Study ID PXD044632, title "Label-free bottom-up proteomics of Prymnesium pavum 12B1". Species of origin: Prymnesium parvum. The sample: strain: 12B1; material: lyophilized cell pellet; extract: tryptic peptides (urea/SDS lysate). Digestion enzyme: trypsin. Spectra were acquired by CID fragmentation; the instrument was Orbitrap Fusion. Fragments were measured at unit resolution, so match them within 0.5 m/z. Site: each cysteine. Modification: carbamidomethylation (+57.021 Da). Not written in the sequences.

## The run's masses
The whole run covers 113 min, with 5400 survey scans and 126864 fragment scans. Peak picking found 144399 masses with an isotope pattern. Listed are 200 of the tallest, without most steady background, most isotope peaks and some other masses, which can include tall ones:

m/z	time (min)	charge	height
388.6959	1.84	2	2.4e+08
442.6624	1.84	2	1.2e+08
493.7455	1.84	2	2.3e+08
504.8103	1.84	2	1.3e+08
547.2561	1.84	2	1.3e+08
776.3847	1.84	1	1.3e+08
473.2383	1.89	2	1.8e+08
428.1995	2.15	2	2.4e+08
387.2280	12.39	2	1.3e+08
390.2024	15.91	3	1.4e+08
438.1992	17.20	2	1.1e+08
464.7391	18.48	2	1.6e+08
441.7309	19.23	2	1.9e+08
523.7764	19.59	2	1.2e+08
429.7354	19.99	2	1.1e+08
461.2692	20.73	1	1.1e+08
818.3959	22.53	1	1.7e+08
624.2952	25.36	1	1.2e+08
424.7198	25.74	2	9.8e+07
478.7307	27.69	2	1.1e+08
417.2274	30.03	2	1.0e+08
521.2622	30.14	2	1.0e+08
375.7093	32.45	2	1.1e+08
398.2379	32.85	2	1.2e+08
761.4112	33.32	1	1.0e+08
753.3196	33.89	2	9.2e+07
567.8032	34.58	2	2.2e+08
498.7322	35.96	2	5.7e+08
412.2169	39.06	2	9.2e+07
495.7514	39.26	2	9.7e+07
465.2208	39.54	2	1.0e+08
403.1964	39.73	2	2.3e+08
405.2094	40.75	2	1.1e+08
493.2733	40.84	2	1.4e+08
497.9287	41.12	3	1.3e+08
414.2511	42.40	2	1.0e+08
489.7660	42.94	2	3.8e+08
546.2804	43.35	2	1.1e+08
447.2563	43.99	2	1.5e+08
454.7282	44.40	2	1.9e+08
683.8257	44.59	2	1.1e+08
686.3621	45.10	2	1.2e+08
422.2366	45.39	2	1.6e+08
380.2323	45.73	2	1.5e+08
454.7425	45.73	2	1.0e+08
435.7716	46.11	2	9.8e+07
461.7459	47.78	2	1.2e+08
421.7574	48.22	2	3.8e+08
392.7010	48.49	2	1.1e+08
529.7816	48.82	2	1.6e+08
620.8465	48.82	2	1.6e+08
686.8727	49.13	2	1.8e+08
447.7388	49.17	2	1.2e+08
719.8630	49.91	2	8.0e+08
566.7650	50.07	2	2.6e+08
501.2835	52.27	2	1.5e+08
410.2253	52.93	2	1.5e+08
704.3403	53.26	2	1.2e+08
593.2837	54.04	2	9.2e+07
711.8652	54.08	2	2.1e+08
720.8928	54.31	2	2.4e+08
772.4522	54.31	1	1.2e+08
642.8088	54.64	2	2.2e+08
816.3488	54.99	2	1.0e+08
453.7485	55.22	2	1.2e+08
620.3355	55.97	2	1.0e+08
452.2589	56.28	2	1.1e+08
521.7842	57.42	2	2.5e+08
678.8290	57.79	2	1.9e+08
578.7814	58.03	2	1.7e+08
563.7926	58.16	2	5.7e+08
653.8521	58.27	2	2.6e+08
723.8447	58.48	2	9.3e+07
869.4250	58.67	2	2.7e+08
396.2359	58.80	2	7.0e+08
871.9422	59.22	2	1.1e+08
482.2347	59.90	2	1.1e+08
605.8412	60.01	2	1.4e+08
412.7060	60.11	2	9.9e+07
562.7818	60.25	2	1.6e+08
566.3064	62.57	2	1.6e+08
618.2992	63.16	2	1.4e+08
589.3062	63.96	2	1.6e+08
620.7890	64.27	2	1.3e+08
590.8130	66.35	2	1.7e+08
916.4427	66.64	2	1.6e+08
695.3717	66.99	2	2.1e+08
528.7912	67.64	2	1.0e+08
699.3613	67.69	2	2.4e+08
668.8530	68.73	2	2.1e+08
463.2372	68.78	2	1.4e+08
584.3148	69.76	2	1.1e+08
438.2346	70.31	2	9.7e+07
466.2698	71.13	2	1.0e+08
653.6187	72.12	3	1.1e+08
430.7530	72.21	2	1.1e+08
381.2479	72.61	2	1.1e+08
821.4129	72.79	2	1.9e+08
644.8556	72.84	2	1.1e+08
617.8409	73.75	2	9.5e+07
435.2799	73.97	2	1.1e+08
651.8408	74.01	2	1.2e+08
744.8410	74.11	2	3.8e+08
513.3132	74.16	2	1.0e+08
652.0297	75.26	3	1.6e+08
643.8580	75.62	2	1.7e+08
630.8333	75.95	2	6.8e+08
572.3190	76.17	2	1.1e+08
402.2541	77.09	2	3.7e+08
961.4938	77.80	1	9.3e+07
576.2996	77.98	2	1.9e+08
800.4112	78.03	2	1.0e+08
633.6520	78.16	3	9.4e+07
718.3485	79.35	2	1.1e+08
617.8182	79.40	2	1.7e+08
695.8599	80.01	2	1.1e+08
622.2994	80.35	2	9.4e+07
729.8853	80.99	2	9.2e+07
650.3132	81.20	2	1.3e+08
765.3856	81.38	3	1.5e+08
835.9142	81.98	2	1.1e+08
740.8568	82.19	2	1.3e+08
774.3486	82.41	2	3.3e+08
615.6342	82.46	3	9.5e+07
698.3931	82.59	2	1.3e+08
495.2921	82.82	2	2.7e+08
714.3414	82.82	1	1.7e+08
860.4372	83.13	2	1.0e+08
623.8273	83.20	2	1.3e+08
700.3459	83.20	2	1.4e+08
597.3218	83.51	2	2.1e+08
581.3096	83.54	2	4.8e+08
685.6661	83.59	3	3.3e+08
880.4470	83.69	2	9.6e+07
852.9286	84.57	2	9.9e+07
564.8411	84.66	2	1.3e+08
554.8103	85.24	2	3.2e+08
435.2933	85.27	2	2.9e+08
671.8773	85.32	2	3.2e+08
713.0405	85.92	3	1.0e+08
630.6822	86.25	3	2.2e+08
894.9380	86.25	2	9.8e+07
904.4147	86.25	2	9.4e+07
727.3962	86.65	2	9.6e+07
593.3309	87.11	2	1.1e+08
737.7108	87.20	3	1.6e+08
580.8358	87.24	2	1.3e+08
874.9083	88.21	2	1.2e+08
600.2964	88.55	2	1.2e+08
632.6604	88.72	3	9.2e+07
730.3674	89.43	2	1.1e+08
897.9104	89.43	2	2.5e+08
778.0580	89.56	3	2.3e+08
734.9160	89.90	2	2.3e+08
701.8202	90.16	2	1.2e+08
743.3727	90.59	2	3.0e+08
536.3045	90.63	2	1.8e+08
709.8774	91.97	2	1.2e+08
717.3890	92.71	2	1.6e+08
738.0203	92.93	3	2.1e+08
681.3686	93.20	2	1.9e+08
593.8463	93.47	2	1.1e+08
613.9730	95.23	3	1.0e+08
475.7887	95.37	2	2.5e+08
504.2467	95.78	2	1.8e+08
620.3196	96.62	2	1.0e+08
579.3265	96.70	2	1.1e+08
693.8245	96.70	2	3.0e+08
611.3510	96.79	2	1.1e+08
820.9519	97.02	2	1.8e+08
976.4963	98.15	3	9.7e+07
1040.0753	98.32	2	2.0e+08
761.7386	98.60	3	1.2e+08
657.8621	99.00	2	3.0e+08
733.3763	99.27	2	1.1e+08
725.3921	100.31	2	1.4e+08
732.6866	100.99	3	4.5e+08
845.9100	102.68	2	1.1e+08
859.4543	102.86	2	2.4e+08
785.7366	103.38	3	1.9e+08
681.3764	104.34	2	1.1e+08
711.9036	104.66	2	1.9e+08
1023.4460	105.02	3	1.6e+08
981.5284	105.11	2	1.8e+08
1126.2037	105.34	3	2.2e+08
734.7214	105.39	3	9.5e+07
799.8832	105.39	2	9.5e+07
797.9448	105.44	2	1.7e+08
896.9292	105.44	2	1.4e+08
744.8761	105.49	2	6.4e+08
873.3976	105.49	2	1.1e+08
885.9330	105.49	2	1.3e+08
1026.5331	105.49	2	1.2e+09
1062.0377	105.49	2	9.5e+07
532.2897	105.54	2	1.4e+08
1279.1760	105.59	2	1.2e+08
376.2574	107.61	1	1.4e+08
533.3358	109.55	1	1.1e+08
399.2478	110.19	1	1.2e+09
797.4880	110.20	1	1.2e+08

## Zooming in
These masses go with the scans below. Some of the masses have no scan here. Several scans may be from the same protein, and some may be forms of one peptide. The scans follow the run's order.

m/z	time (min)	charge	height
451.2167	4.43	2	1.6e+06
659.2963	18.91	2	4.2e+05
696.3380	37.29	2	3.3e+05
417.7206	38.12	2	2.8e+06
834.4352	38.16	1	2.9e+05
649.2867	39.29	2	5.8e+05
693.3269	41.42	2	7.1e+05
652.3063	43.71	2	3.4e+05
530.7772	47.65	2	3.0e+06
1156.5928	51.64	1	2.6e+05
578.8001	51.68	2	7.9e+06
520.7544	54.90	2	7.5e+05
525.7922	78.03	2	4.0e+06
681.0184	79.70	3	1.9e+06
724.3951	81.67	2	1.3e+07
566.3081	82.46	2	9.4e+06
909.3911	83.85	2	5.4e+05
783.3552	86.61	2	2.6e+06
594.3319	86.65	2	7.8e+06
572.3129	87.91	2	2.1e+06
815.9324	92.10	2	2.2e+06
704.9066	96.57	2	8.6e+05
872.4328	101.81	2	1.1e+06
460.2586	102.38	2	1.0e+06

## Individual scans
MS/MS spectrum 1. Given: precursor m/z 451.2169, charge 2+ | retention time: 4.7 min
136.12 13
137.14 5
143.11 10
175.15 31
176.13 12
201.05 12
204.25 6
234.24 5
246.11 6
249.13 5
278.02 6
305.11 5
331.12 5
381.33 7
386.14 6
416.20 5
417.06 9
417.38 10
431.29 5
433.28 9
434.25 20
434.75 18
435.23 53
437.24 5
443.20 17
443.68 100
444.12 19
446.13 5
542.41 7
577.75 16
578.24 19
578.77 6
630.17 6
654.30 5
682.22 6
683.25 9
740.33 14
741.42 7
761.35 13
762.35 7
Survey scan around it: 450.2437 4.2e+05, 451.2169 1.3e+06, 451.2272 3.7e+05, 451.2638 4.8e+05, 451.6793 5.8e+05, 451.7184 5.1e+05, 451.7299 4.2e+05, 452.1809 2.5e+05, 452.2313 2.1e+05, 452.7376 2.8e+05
Candidates: no reliable match

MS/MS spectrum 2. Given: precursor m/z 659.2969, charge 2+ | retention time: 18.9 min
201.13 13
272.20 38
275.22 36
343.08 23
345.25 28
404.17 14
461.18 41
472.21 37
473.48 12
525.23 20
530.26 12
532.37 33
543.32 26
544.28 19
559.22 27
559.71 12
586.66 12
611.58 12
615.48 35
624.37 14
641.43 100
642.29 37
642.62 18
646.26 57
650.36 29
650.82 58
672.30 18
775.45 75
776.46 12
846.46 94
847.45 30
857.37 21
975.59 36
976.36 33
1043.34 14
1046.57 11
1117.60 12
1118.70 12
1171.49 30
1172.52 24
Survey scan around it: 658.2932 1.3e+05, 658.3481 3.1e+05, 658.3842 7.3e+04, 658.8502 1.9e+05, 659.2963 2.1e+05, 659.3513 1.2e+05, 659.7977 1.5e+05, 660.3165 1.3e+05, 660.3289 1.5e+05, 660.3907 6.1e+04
Candidates:
- AEAAEAENAGEGAK	firm
Source protein: C2 domain-containing protein (AB1Y20_009104, A0AB34K182)
Matched peaks: 201.13 b(2), 272.20 b(3), 275.22 y(3), 343.08 b(4), 404.17 y(4), 461.18 y(5), 472.21 b(5), 525.23 b(6)-H2O, 532.37 y(6), 543.32 b(6), 559.22 y(12)++, 646.26 y(7), 650.36 parent-H2O++, 672.30 b(7), 775.45 y(8), 776.46 y(8) M+1, 846.46 y(9), 847.45 y(9) M+1, 857.37 b(9), 975.59 y(10), 1043.34 b(11), 1046.57 y(11), 1117.60 y(12), 1171.49 b(13), 1172.52 b(13) M+1

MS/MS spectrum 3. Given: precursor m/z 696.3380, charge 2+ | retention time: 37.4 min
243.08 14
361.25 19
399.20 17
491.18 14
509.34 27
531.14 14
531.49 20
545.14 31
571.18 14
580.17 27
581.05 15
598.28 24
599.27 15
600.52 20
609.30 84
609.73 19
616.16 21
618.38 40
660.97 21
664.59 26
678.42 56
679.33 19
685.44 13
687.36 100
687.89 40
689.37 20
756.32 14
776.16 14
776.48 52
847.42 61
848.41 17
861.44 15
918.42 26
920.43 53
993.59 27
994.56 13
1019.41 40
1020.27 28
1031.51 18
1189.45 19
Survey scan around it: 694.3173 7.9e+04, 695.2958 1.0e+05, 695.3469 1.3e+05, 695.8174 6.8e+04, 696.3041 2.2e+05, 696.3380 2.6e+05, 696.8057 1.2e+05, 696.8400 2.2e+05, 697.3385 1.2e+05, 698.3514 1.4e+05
Candidates:
- SSPTTAASASGIEGR	firm
Source protein: C2 domain-containing protein (AB1Y20_009104, A0AB34K182)
Matched peaks: 361.25 y(3), 531.49 y(5), 545.14 b(6), 598.28 b(7)-H2O, 609.30 y(13)++, 616.16 b(7), 618.38 y(6), 685.44 b(8)-H2O, 687.36 parent-H2O++, 689.37 y(7), 756.32 b(9)-H2O, 776.48 y(8), 847.42 y(9), 848.41 y(9) M+1, 861.44 b(10), 918.42 y(10) or b(11), 1019.41 y(11), 1020.27 y(11) M+1, 1031.51 b(12)

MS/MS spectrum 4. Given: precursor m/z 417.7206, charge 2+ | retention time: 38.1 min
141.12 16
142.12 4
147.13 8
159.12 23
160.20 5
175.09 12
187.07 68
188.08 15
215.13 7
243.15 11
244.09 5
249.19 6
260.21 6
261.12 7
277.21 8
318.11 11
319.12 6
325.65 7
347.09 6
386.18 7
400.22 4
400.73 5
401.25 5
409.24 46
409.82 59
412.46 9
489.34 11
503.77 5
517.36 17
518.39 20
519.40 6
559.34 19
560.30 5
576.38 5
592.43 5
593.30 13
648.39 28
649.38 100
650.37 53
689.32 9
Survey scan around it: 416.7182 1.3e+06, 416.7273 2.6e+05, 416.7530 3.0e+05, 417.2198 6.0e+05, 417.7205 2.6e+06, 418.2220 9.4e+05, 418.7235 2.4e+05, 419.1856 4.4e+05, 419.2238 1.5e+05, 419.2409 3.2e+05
Candidates:
- GEMSAVIK	good
Source protein: ATP synthase subunit 5, mitochondrial (AB1Y20_004323, A0AB34IYH1)
Matched peaks: 147.13 y(1), 159.12 a(2), 187.07 b(2), 243.15 y(2)-NH3, 260.21 y(2), 318.11 b(3), 517.36 y(5), 648.39 y(6)

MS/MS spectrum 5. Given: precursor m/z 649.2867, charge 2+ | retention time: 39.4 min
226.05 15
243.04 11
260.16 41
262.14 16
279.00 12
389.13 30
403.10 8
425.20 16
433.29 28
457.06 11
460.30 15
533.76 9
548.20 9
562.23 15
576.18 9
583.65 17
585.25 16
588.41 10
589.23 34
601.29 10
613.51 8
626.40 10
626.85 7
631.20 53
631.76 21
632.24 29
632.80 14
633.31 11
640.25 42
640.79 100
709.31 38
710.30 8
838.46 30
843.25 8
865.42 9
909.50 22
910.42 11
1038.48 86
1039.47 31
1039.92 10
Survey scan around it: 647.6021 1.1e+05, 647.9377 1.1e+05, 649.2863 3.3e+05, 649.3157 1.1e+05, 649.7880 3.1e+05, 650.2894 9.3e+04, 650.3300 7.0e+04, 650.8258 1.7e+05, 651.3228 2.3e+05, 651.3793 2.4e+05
Candidates:
- MQEAEFEGQTK	firm
Source protein: DNA topoisomerase 2 (AB1Y20_022110, A0AB34JG65)
Matched peaks: 243.04 b(2)-NH3, 260.16 b(2), 389.13 b(3), 433.29 y(4), 460.30 b(4), 562.23 y(5), 589.23 b(5), 640.25 parent-H2O++, 709.31 y(6), 710.30 y(6) M+1, 838.46 y(7), 865.42 b(7), 909.50 y(8), 910.42 y(8) M+1, 1038.48 y(9), 1039.47 y(9) M+1

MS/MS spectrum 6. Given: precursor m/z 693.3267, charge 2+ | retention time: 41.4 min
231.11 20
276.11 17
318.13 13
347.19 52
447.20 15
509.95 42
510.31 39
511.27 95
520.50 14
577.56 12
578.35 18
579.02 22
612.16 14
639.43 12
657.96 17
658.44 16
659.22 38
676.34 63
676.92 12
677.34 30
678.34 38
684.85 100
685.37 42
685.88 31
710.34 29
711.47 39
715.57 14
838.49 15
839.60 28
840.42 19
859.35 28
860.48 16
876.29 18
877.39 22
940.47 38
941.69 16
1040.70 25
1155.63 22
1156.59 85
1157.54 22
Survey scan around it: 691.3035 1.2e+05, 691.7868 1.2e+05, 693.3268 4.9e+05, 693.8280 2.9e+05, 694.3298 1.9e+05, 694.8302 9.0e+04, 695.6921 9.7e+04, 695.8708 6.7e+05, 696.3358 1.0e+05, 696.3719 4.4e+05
Candidates:
- TESETQSIYATR	firm
Source protein: inositol-polyphosphate 5-phosphatase (AB1Y20_016096, A0AB34JZS0)
Matched peaks: 231.11 b(2), 276.11 y(2), 318.13 b(3), 347.19 y(3), 447.20 b(4), 510.31 y(4), 578.35 y(10)++, 659.22 b(6)-NH3, 676.34 b(6), 710.34 y(6), 838.49 y(7), 859.35 b(8)-NH3, 860.48 b(8)-NH3 M+1, 876.29 b(8), 1155.63 y(10)

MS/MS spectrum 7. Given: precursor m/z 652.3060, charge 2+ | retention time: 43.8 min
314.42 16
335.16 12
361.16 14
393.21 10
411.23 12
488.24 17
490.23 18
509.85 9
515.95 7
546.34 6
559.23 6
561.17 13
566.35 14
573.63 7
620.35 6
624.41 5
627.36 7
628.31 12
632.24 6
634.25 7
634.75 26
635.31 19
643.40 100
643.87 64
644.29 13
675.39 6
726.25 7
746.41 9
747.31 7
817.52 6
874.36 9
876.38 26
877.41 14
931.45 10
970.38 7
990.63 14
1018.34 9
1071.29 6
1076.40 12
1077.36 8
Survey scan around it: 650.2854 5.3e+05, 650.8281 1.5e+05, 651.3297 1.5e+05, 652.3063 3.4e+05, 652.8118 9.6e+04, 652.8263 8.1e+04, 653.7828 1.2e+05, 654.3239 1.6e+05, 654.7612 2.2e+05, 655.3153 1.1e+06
Candidates:
- QVTVEDAAEADR	firm
Source protein: DNA topoisomerase 2 (AB1Y20_022110, A0AB34JG65)
Matched peaks: 361.16 y(3), 411.23 b(4)-NH3, 488.24 y(9)++, 490.23 y(4), 561.17 y(5), 632.24 y(6), 643.40 parent-H2O++, 726.25 b(7)-NH3, 876.38 y(8), 877.41 y(8) M+1, 1076.40 y(10), 1077.36 y(10) M+1

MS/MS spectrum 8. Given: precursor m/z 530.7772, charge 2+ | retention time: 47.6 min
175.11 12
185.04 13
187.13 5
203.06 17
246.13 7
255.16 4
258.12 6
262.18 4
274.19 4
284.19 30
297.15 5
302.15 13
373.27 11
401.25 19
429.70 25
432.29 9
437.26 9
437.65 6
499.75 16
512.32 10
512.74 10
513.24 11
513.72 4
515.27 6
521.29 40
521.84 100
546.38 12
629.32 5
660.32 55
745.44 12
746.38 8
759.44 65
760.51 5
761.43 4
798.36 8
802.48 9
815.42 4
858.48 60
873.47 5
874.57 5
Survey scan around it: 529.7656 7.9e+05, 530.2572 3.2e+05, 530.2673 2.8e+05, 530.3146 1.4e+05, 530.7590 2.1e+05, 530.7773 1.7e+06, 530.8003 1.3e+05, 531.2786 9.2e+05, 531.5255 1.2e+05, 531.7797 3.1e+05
Candidates:
- TTVVNNWAR	firm
Source protein: Uncharacterized protein (AB1Y20_012707, A0AB34ILC9)
Matched peaks: 175.11 y(1) or a(2), 185.04 b(2)-H2O, 203.06 b(2), 246.13 y(2), 274.19 a(3), 284.19 b(3)-H2O, 302.15 b(3), 373.27 a(4), 401.25 b(4), 429.70 y(7)++, 432.29 y(3), 515.27 b(5), 521.84 parent-H2O++, 546.38 y(4), 629.32 b(6), 660.32 y(5), 759.44 y(6), 760.51 y(6) M+1, 798.36 b(7)-NH3, 815.42 b(7), 858.48 y(7)

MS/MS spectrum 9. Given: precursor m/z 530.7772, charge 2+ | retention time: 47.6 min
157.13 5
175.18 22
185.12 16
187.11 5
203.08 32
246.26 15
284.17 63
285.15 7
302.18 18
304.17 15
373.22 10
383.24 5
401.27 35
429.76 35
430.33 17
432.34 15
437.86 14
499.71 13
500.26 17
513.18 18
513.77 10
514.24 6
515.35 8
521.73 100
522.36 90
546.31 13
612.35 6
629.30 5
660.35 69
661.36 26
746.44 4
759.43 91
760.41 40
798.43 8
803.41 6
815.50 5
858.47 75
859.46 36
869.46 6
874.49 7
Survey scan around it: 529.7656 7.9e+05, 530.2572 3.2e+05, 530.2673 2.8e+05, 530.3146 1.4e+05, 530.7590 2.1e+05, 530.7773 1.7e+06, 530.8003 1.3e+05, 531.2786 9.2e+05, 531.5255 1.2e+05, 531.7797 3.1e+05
The same precursor as scan 8 and at about the same time. Recurring here: scan 8's b(7), y(2), y(3), y(4), y(5), y(6), y(7) and y(7)++.
Candidates:
- TTVVNNWAR	firm
Source protein: Uncharacterized protein (AB1Y20_012707, A0AB34ILC9)
Matched peaks: 157.13 y(1)-H2O, 175.18 y(1) or a(2), 185.12 b(2)-H2O, 203.08 b(2), 246.26 y(2), 284.17 b(3)-H2O, 302.18 b(3), 383.24 b(4)-H2O, 401.27 b(4), 429.76 y(7)++, 432.34 y(3), 515.35 b(5), 521.73 parent-H2O++, 546.31 y(4), 612.35 b(6)-NH3, 629.30 b(6), 660.35 y(5), 661.36 y(5) M+1, 759.43 y(6), 760.41 y(6) M+1, 798.43 b(7)-NH3, 815.50 b(7), 858.47 y(7), 859.46 y(7) M+1, 869.46 b(8)-NH3

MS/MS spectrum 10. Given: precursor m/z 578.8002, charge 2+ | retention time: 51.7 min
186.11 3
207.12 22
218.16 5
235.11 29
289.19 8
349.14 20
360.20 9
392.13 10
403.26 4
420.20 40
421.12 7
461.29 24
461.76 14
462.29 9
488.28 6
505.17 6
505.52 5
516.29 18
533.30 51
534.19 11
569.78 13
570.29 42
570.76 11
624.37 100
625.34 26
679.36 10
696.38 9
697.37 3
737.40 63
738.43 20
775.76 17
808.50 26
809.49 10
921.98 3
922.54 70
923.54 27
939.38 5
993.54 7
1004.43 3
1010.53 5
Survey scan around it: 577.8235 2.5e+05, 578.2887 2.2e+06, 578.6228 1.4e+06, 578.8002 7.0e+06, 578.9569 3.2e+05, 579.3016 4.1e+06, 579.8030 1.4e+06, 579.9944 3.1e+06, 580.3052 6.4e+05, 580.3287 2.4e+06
Candidates:
- YANALYTAAAK	firm
Source protein: ATP synthase subunit 5, mitochondrial (AB1Y20_004323, A0AB34IYH1)
Matched peaks: 207.12 a(2), 218.16 y(2), 235.11 b(2), 289.19 y(3), 349.14 b(3), 360.20 y(4), 392.13 a(4), 403.26 b(4)-NH3, 420.20 b(4), 421.12 b(4) M+1, 461.29 y(5), 461.76 y(9)++, 488.28 y(10)-H2O++, 516.29 b(5)-NH3, 533.30 b(5), 534.19 b(5) M+1, 570.29 parent-H2O++, 624.37 y(6), 625.34 y(6) M+1, 679.36 b(6)-NH3, 696.38 b(6), 697.37 b(6) M+1, 737.40 y(7), 738.43 y(7) M+1, 808.50 y(8), 809.49 y(8) M+1, 922.54 y(9), 923.54 y(9) M+1, 939.38 b(9), 1010.53 b(10)

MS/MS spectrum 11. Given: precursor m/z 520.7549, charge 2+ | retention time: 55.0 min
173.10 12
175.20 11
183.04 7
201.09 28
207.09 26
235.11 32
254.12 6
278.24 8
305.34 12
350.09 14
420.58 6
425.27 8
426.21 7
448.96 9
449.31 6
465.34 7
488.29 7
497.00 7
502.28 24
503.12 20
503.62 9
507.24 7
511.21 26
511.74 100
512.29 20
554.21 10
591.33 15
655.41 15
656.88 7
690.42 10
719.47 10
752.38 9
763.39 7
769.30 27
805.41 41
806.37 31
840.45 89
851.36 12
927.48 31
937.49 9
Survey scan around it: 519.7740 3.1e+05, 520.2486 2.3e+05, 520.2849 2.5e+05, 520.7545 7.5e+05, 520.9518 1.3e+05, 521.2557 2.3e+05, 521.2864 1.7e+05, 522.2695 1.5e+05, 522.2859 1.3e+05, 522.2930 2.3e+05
Candidates:
- LSANTEFMK	firm
Source protein: Poly(ADP-ribose) glycohydrolase (AB1Y20_017133, A0AB34ID14)
Matched peaks: 173.10 a(2), 183.04 b(2)-H2O, 201.09 b(2), 254.12 b(3)-H2O, 278.24 y(2), 420.58 y(7)++, 425.27 y(3), 511.74 parent-H2O++, 554.21 y(4), 655.41 y(5), 752.38 y(6)-NH3, 763.39 b(7), 769.30 y(6), 840.45 y(7), 927.48 y(8)

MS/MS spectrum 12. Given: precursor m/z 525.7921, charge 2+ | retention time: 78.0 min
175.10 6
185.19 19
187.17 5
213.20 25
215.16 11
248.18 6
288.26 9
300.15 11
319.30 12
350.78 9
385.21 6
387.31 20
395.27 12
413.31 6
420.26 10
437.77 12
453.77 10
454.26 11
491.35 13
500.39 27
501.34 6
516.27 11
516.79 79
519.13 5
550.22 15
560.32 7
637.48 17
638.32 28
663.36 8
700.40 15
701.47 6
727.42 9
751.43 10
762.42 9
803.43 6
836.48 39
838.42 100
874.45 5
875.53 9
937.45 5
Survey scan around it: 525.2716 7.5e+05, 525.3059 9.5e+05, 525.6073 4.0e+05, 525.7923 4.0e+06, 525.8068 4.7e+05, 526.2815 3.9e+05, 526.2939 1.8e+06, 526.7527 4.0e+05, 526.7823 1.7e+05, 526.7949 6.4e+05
Candidates:
- VLSLFAGDTK	firm
Source protein: Uncharacterized protein (AB1Y20_012707, A0AB34ILC9)
Matched peaks: 185.19 a(2), 213.20 b(2), 248.18 y(2), 300.15 b(3), 385.21 a(4), 395.27 b(4)-H2O, 413.31 b(4), 420.26 y(4), 491.35 y(5), 516.79 parent-H2O++, 560.32 b(5), 638.32 y(6), 751.43 y(7), 803.43 b(8), 838.42 y(8)

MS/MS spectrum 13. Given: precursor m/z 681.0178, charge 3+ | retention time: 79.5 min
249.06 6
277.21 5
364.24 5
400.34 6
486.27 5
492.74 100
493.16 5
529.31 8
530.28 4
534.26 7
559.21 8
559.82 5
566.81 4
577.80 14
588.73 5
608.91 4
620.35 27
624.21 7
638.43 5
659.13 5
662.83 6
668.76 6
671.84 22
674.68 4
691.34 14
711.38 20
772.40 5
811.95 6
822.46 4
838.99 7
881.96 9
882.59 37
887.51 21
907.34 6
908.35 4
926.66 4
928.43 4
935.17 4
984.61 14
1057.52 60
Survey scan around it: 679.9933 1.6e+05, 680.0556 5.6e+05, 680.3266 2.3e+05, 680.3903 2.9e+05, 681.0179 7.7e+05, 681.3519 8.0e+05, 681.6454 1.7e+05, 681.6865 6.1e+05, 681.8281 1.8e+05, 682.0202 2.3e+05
Candidates:
- YDVRPPVTEPPVAGGSFPR	firm
Source protein: Uncharacterized protein (AB1Y20_012707, A0AB34ILC9)
Matched peaks: 492.74 y(10)++, 529.31 b(9)++, 534.26 b(4), 577.80 b(10)++, 620.35 y(6), 691.34 y(7), 711.38 b(13)++ or b(6)-NH3, 772.40 y(8)-H2O, 811.95 b(16)++, 881.96 y(17)++, 887.51 y(9), 928.43 b(8), 984.61 y(10), 1057.52 b(9)

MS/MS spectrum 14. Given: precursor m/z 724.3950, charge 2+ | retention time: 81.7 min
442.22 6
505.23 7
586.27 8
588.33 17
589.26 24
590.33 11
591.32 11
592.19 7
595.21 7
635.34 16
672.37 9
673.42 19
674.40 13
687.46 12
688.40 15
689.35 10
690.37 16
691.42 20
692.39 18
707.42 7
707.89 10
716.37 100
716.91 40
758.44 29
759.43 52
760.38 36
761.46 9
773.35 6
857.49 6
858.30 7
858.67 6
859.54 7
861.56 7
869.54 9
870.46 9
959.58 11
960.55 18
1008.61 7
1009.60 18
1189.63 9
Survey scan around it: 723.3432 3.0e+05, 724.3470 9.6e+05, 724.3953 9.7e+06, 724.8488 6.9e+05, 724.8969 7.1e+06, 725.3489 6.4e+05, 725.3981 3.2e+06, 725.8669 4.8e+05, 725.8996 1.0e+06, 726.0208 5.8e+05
Candidates:
- LFTQTVAVNDALR	good
Source protein: ATP synthase subunit 5, mitochondrial (AB1Y20_004323, A0AB34IYH1)
Matched peaks: 588.33 y(5), 591.32 b(5), 672.37 b(6)-H2O, 673.42 b(6)-NH3, 687.46 y(6), 690.37 b(6), 716.37 parent-NH3++, 758.44 y(7), 761.46 b(7), 857.49 y(8)

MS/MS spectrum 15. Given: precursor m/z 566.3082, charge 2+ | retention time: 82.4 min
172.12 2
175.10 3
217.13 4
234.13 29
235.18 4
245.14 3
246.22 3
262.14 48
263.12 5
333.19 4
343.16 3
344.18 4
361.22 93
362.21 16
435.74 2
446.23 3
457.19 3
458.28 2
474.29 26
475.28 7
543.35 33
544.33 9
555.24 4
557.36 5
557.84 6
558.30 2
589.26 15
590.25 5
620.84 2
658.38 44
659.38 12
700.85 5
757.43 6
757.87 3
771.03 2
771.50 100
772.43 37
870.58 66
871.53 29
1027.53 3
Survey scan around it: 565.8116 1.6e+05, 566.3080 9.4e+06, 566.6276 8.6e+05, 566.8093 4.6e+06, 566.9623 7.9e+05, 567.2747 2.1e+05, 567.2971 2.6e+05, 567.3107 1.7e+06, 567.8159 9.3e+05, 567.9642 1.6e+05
Candidates:
- NFVLDPSIAR	firm
Source protein: ATP synthase subunit 5, mitochondrial (AB1Y20_004323, A0AB34IYH1)
Matched peaks: 175.10 y(1), 234.13 a(2), 245.14 b(2)-NH3, 246.22 y(2), 262.14 b(2), 333.19 a(3), 343.16 b(3)-H2O, 344.18 b(3)-NH3, 361.22 b(3), 362.21 b(3) M+1, 435.74 y(8)++, 457.19 b(4)-NH3, 474.29 b(4), 475.28 b(4) M+1, 543.35 y(5), 544.33 y(5) M+1, 557.36 parent-H2O++, 589.26 b(5), 590.25 b(5) M+1, 658.38 y(6), 659.38 y(6) M+1, 771.50 y(7), 772.43 y(7) M+1, 870.58 y(8), 871.53 y(8) M+1

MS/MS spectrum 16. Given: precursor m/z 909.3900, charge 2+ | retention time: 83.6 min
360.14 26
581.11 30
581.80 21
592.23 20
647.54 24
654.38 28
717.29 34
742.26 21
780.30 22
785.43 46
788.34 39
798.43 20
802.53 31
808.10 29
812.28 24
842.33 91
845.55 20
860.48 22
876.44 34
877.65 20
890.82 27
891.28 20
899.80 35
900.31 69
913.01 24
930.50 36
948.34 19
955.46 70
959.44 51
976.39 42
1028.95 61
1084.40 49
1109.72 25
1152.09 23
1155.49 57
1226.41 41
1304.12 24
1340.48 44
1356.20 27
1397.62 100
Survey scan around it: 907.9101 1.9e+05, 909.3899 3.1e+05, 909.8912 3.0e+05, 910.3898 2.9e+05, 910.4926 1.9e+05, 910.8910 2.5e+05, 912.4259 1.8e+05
Candidates:
- CFIGNAAEIGCYDEAK	firm
Source protein: Uncharacterized protein (AB1Y20_014989, A0AB34JZE3)
Matched peaks: 592.23 b(5), 717.29 b(7)-NH3, 785.43 y(6), 842.33 y(7), 900.31 parent-H2O++, 948.34 a(9), 955.46 y(8), 976.39 b(9), 1084.40 y(9), 1155.49 y(10), 1226.41 y(11), 1340.48 y(12), 1397.62 y(13)

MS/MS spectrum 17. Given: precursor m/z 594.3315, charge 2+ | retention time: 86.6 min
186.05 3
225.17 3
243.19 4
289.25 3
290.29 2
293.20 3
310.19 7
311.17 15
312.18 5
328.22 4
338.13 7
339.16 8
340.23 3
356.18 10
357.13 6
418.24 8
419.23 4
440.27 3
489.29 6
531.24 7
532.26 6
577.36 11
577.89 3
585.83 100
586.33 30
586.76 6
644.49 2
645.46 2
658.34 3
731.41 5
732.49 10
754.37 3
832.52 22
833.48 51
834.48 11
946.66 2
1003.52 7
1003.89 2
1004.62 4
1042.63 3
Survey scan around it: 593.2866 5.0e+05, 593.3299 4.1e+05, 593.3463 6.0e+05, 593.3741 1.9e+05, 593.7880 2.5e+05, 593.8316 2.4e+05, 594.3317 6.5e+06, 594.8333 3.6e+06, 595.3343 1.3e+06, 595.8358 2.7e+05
Candidates:
- ANGITSILEAAK	firm
Source protein: ATP synthase subunit 5, mitochondrial (AB1Y20_004323, A0AB34IYH1)
Matched peaks: 186.05 b(2), 225.17 b(3)-H2O, 243.19 b(3), 289.25 y(3), 328.22 a(4), 338.13 b(4)-H2O, 339.16 b(4)-NH3, 356.18 b(4), 418.24 y(4), 440.27 b(5)-NH3, 531.24 y(5), 644.49 y(6), 731.41 y(7), 832.52 y(8)

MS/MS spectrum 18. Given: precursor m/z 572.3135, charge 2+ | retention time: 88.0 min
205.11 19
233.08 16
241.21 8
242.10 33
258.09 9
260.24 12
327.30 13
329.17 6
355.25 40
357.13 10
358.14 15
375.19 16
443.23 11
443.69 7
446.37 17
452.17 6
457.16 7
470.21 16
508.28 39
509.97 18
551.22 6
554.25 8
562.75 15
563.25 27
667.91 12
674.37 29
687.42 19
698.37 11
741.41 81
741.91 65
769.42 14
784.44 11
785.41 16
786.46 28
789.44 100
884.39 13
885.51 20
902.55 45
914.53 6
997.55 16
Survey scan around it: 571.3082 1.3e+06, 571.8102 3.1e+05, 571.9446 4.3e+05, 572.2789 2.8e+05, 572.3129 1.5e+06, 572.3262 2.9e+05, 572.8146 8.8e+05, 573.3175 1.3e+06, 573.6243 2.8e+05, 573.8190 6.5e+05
Candidates:
- GALLDVEADLK	firm
Source protein: ATP synthase subunit 5, mitochondrial (AB1Y20_004323, A0AB34IYH1)
Matched peaks: 242.10 b(3), 260.24 y(2), 327.30 a(4), 355.25 b(4), 357.13 y(3)-H2O, 358.14 y(3)-NH3, 375.19 y(3), 446.37 y(4), 452.17 b(5)-H2O, 470.21 b(5), 508.28 y(9)++, 551.22 b(6)-H2O, 563.25 parent-H2O++, 674.37 y(6), 698.37 b(7), 769.42 b(8), 789.44 y(7), 884.39 b(9), 885.51 y(8)-NH3, 902.55 y(8), 997.55 b(10)

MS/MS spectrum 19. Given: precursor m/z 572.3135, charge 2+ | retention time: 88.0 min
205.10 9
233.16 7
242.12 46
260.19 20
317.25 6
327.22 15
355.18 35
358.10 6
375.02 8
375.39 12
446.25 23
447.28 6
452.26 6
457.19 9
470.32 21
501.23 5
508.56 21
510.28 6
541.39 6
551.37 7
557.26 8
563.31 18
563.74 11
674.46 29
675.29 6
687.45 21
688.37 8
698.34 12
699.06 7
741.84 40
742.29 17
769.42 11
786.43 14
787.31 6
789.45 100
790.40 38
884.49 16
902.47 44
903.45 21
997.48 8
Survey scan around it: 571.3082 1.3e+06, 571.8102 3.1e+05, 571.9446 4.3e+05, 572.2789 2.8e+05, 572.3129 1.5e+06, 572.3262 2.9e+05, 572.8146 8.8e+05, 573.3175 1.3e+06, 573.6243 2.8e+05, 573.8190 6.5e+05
The same precursor as scan 18 and at about the same time. Shared peaks include scan 18's b(10), y(2), y(3), y(4), y(6), y(7), y(8) and y(9)++.
Candidates:
- GALLDVEADLK	firm
Source protein: ATP synthase subunit 5, mitochondrial (AB1Y20_004323, A0AB34IYH1)
Matched peaks: 242.12 b(3), 260.19 y(2), 327.22 a(4), 355.18 b(4), 358.10 y(3)-NH3, 375.39 y(3), 446.25 y(4), 447.28 y(4) M+1, 452.26 b(5)-H2O, 470.32 b(5), 508.56 y(9)++, 541.39 a(6), 551.37 b(6)-H2O, 557.26 y(5)-H2O, 563.31 parent-H2O++, 674.46 y(6), 675.29 y(6) M+1, 698.34 b(7), 769.42 b(8), 789.45 y(7), 790.40 y(7) M+1, 884.49 b(9) or y(8)-H2O, 902.47 y(8), 903.45 y(8) M+1, 997.48 b(10)

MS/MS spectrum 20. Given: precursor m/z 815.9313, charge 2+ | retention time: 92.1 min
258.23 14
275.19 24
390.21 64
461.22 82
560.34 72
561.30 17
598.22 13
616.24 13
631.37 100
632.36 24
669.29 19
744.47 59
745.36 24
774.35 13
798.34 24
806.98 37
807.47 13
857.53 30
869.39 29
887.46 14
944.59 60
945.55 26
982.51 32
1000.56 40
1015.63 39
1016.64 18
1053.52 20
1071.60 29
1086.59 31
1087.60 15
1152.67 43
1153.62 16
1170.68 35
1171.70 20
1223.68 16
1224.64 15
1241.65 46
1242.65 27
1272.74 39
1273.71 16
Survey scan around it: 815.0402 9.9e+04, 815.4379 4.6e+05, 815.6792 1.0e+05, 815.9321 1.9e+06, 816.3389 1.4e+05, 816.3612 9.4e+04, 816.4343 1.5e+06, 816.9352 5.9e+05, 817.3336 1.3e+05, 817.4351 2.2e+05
Candidates:
- ATSVGEAASLLAVADQK	firm
Source protein: Uncharacterized protein (AB1Y20_012707, A0AB34ILC9)
Matched peaks: 258.23 y(2)-NH3, 275.19 y(2), 390.21 y(3), 461.22 y(4), 560.34 y(5), 561.30 y(5) M+1, 598.22 b(7)-H2O, 616.24 b(7), 631.37 y(6), 632.36 y(6) M+1, 669.29 b(8)-H2O, 744.47 y(7), 745.36 y(7) M+1, 774.35 b(9), 806.98 parent-H2O++, 857.53 y(8), 869.39 b(10)-H2O, 887.46 b(10), 944.59 y(9), 945.55 y(9) M+1, 982.51 b(11)-H2O, 1000.56 b(11), 1015.63 y(10), 1016.64 y(10) M+1, 1053.52 b(12)-H2O, 1071.60 b(12), 1086.59 y(11), 1087.60 y(11) M+1, 1152.67 b(13)-H2O, 1153.62 b(13)-H2O M+1, 1170.68 b(13), 1171.70 b(13) M+1, 1223.68 b(14)-H2O, 1224.64 b(14)-H2O M+1, 1241.65 b(14), 1242.65 b(14) M+1, 1272.74 y(13), 1273.71 y(13) M+1

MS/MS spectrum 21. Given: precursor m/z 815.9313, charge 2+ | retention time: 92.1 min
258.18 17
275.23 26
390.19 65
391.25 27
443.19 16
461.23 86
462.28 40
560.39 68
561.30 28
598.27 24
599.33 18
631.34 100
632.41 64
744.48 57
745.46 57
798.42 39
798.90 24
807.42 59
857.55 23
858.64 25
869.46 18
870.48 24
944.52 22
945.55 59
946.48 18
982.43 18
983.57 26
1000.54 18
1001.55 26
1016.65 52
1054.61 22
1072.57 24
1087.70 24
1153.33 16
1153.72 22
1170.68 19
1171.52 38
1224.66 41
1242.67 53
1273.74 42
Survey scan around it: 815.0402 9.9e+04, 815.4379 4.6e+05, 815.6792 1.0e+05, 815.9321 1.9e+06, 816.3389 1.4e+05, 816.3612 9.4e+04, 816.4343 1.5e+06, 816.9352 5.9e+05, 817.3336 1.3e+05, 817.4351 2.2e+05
The same precursor as scan 20 and at about the same time. Shared peaks include scan 20's y(2), y(3), y(4), y(5), y(6), y(7), y(8) and y(9).
Candidates:
- ATSVGEAASLLAVADQK	firm
Source protein: Uncharacterized protein (AB1Y20_012707, A0AB34ILC9)
Matched peaks: 258.18 y(2)-NH3, 275.23 y(2), 390.19 y(3), 443.19 y(4)-H2O, 461.23 y(4), 560.39 y(5), 561.30 y(5) M+1, 598.27 b(7)-H2O, 631.34 y(6), 744.48 y(7), 807.42 parent-H2O++, 857.55 y(8), 869.46 b(10)-H2O, 944.52 y(9), 1000.54 b(11), 1170.68 b(13)

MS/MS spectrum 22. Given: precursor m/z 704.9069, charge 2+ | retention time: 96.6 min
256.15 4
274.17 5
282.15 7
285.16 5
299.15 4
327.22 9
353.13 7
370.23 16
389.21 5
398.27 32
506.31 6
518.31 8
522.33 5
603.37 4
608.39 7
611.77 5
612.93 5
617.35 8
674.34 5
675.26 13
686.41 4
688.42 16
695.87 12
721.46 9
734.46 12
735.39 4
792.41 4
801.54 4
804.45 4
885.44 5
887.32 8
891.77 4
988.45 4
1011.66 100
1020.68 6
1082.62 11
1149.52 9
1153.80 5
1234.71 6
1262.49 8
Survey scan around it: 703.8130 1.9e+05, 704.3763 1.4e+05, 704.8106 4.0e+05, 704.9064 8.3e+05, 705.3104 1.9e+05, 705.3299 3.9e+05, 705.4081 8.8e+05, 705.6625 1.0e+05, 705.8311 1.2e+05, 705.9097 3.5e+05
Candidates:
- ALAAAPLLAVEDVR	firm
Source protein: Uncharacterized protein (AB1Y20_003870, A0AB34J652)
Matched peaks: 274.17 y(2), 299.15 a(4), 327.22 b(4), 370.23 a(5), 389.21 y(3), 398.27 b(5), 506.31 y(9)++, 518.31 y(4), 608.39 b(7), 612.93 y(12)++, 617.35 y(5), 688.42 y(6), 695.87 parent-H2O++, 721.46 b(8), 792.41 b(9), 801.54 y(7), 1011.66 y(9), 1020.68 b(11), 1082.62 y(10), 1153.80 y(11), 1234.71 b(13)

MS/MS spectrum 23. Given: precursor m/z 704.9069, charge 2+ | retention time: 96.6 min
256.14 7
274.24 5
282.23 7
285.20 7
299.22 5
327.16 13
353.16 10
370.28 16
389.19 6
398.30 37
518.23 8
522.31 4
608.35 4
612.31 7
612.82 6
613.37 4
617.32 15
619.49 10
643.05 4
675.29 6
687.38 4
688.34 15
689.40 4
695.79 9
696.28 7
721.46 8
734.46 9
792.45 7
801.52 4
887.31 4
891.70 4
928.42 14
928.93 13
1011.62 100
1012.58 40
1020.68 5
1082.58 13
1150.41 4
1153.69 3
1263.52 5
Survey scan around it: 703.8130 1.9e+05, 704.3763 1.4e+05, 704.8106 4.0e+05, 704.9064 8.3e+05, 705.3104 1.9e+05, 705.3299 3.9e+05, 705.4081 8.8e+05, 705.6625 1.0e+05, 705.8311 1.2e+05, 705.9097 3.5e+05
Same precursor as scan 22 and at about the same time. Recurring here: that scan's y(4), y(5), y(6), y(7), y(9), y(10), y(11) and y(12)++.
Candidates:
- ALAAAPLLAVEDVR	firm
Source protein: Uncharacterized protein (AB1Y20_003870, A0AB34J652)
Matched peaks: 274.24 y(2), 299.22 a(4), 327.16 b(4), 370.28 a(5), 389.19 y(3), 398.30 b(5), 518.23 y(4), 608.35 b(7), 612.82 y(12)++, 617.32 y(5), 688.34 y(6), 689.40 y(6) M+1, 695.79 parent-H2O++, 721.46 b(8), 792.45 b(9), 801.52 y(7), 891.70 b(10), 1011.62 y(9), 1012.58 y(9) M+1, 1020.68 b(11), 1082.58 y(10), 1153.69 y(11)

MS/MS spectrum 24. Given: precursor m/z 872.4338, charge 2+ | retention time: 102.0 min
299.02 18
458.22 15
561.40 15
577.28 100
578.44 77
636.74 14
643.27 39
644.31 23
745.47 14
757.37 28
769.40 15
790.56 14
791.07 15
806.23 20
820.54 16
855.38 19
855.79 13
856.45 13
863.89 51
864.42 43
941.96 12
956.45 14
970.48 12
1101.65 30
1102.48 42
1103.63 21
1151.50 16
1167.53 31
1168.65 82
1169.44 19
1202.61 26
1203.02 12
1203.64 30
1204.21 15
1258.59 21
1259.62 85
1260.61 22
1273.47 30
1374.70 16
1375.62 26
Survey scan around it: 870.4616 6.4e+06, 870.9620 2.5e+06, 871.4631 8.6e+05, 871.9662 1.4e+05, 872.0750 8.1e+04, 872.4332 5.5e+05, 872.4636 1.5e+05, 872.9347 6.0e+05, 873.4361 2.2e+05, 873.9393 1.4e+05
Candidates:
- NALAGDTPADQIPFWK	good
Source protein: Uncharacterized protein (AB1Y20_014989, A0AB34JZE3)
Matched peaks: 299.02 b(3), 577.28 y(4), 643.27 b(7), 863.89 parent-H2O++, 864.42 parent-NH3++, 1101.65 y(9), 1167.53 b(12), 1202.61 y(10), 1374.70 y(12)

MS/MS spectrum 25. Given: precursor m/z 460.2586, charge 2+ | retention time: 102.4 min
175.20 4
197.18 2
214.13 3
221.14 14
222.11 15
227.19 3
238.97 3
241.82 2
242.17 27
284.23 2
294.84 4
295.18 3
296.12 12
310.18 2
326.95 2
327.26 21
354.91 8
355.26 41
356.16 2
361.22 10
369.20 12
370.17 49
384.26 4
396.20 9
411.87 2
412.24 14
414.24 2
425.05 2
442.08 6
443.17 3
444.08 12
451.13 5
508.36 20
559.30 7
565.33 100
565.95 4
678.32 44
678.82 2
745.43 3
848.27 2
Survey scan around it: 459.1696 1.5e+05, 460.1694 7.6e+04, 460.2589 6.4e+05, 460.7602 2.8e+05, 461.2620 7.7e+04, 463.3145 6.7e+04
Candidates:
- AGILGFWR	firm
Source protein: Uncharacterized protein (AB1Y20_014989, A0AB34JZE3)
Matched peaks: 175.20 y(1), 214.13 a(3), 242.17 b(3), 327.26 a(4), 355.26 b(4), 356.16 b(4) M+1, 361.22 y(2), 384.26 a(5), 396.20 y(6)++, 412.24 b(5), 508.36 y(3), 559.30 b(6), 565.33 y(4), 678.32 y(5), 745.43 b(7)

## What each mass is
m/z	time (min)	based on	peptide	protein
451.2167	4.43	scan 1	not assigned	-
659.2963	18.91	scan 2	AEAAEAENAGEGAK	C2 domain-containing protein (A0AB34K182)
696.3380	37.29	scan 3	SSPTTAASASGIEGR	C2 domain-containing protein (A0AB34K182)
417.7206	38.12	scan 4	GEMSAVIK	ATP synthase subunit 5, mitochondrial (A0AB34IYH1)
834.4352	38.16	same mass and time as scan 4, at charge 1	GEMSAVIK	ATP synthase subunit 5, mitochondrial (A0AB34IYH1)
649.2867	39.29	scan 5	MQEAEFEGQTK	DNA topoisomerase 2 (A0AB34JG65)
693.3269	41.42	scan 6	TESETQSIYATR	inositol-polyphosphate 5-phosphatase (A0AB34JZS0)
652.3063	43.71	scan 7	QVTVEDAAEADR	DNA topoisomerase 2 (A0AB34JG65)
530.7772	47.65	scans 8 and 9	TTVVNNWAR	Uncharacterized protein (A0AB34ILC9)
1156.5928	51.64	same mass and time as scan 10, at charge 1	YANALYTAAAK	ATP synthase subunit 5, mitochondrial (A0AB34IYH1)
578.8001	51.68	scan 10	YANALYTAAAK	ATP synthase subunit 5, mitochondrial (A0AB34IYH1)
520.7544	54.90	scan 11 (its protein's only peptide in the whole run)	LSANTEFMK	Poly(ADP-ribose) glycohydrolase (A0AB34ID14) (rests on one peptide)
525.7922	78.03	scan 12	VLSLFAGDTK	Uncharacterized protein (A0AB34ILC9)
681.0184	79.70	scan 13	YDVRPPVTEPPVAGGSFPR	Uncharacterized protein (A0AB34ILC9)
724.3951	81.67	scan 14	LFTQTVAVNDALR	ATP synthase subunit 5, mitochondrial (A0AB34IYH1)
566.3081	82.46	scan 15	NFVLDPSIAR	ATP synthase subunit 5, mitochondrial (A0AB34IYH1)
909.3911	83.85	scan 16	CFIGNAAEIGCYDEAK	Uncharacterized protein (A0AB34JZE3)
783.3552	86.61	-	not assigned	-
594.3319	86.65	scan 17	ANGITSILEAAK	ATP synthase subunit 5, mitochondrial (A0AB34IYH1)
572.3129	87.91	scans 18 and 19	GALLDVEADLK	ATP synthase subunit 5, mitochondrial (A0AB34IYH1)
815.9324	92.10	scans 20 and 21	ATSVGEAASLLAVADQK	Uncharacterized protein (A0AB34ILC9)
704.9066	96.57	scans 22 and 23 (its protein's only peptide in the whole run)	ALAAAPLLAVEDVR	Uncharacterized protein (A0AB34J652) (rests on one peptide)
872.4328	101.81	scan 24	NALAGDTPADQIPFWK	Uncharacterized protein (A0AB34JZE3)
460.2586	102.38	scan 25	AGILGFWR	Uncharacterized protein (A0AB34JZE3)

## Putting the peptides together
- Scans 2 and 3: 2 peptides of C2 domain-containing protein (AB1Y20_009104, A0AB34K182). These scans cover residues 653-666 and 874-888 of its 1229 residues.
- Scans 4, 10, 14, 15, 17, 18 and 19: 6 peptides of ATP synthase subunit 5, mitochondrial (AB1Y20_004323, A0AB34IYH1). These scans cover residues 46-56, 58-91, 95-106 and 143-150 of its 220 residues.
- Scans 5 and 7: 2 peptides of DNA topoisomerase 2 (AB1Y20_022110, A0AB34JG65). These scans cover residues 370-380 and 636-647 of its 678 residues.
- Scans 8, 9, 12, 13, 20 and 21: 4 peptides of Uncharacterized protein (AB1Y20_012707, A0AB34ILC9). These scans cover residues 388-397, 459-477, 570-578 and 614-630 of its 766 residues.
- Scans 16, 24 and 25: 3 peptides of Uncharacterized protein (AB1Y20_014989, A0AB34JZE3). These scans cover residues 93-108, 156-163 and 172-187 of its 294 residues.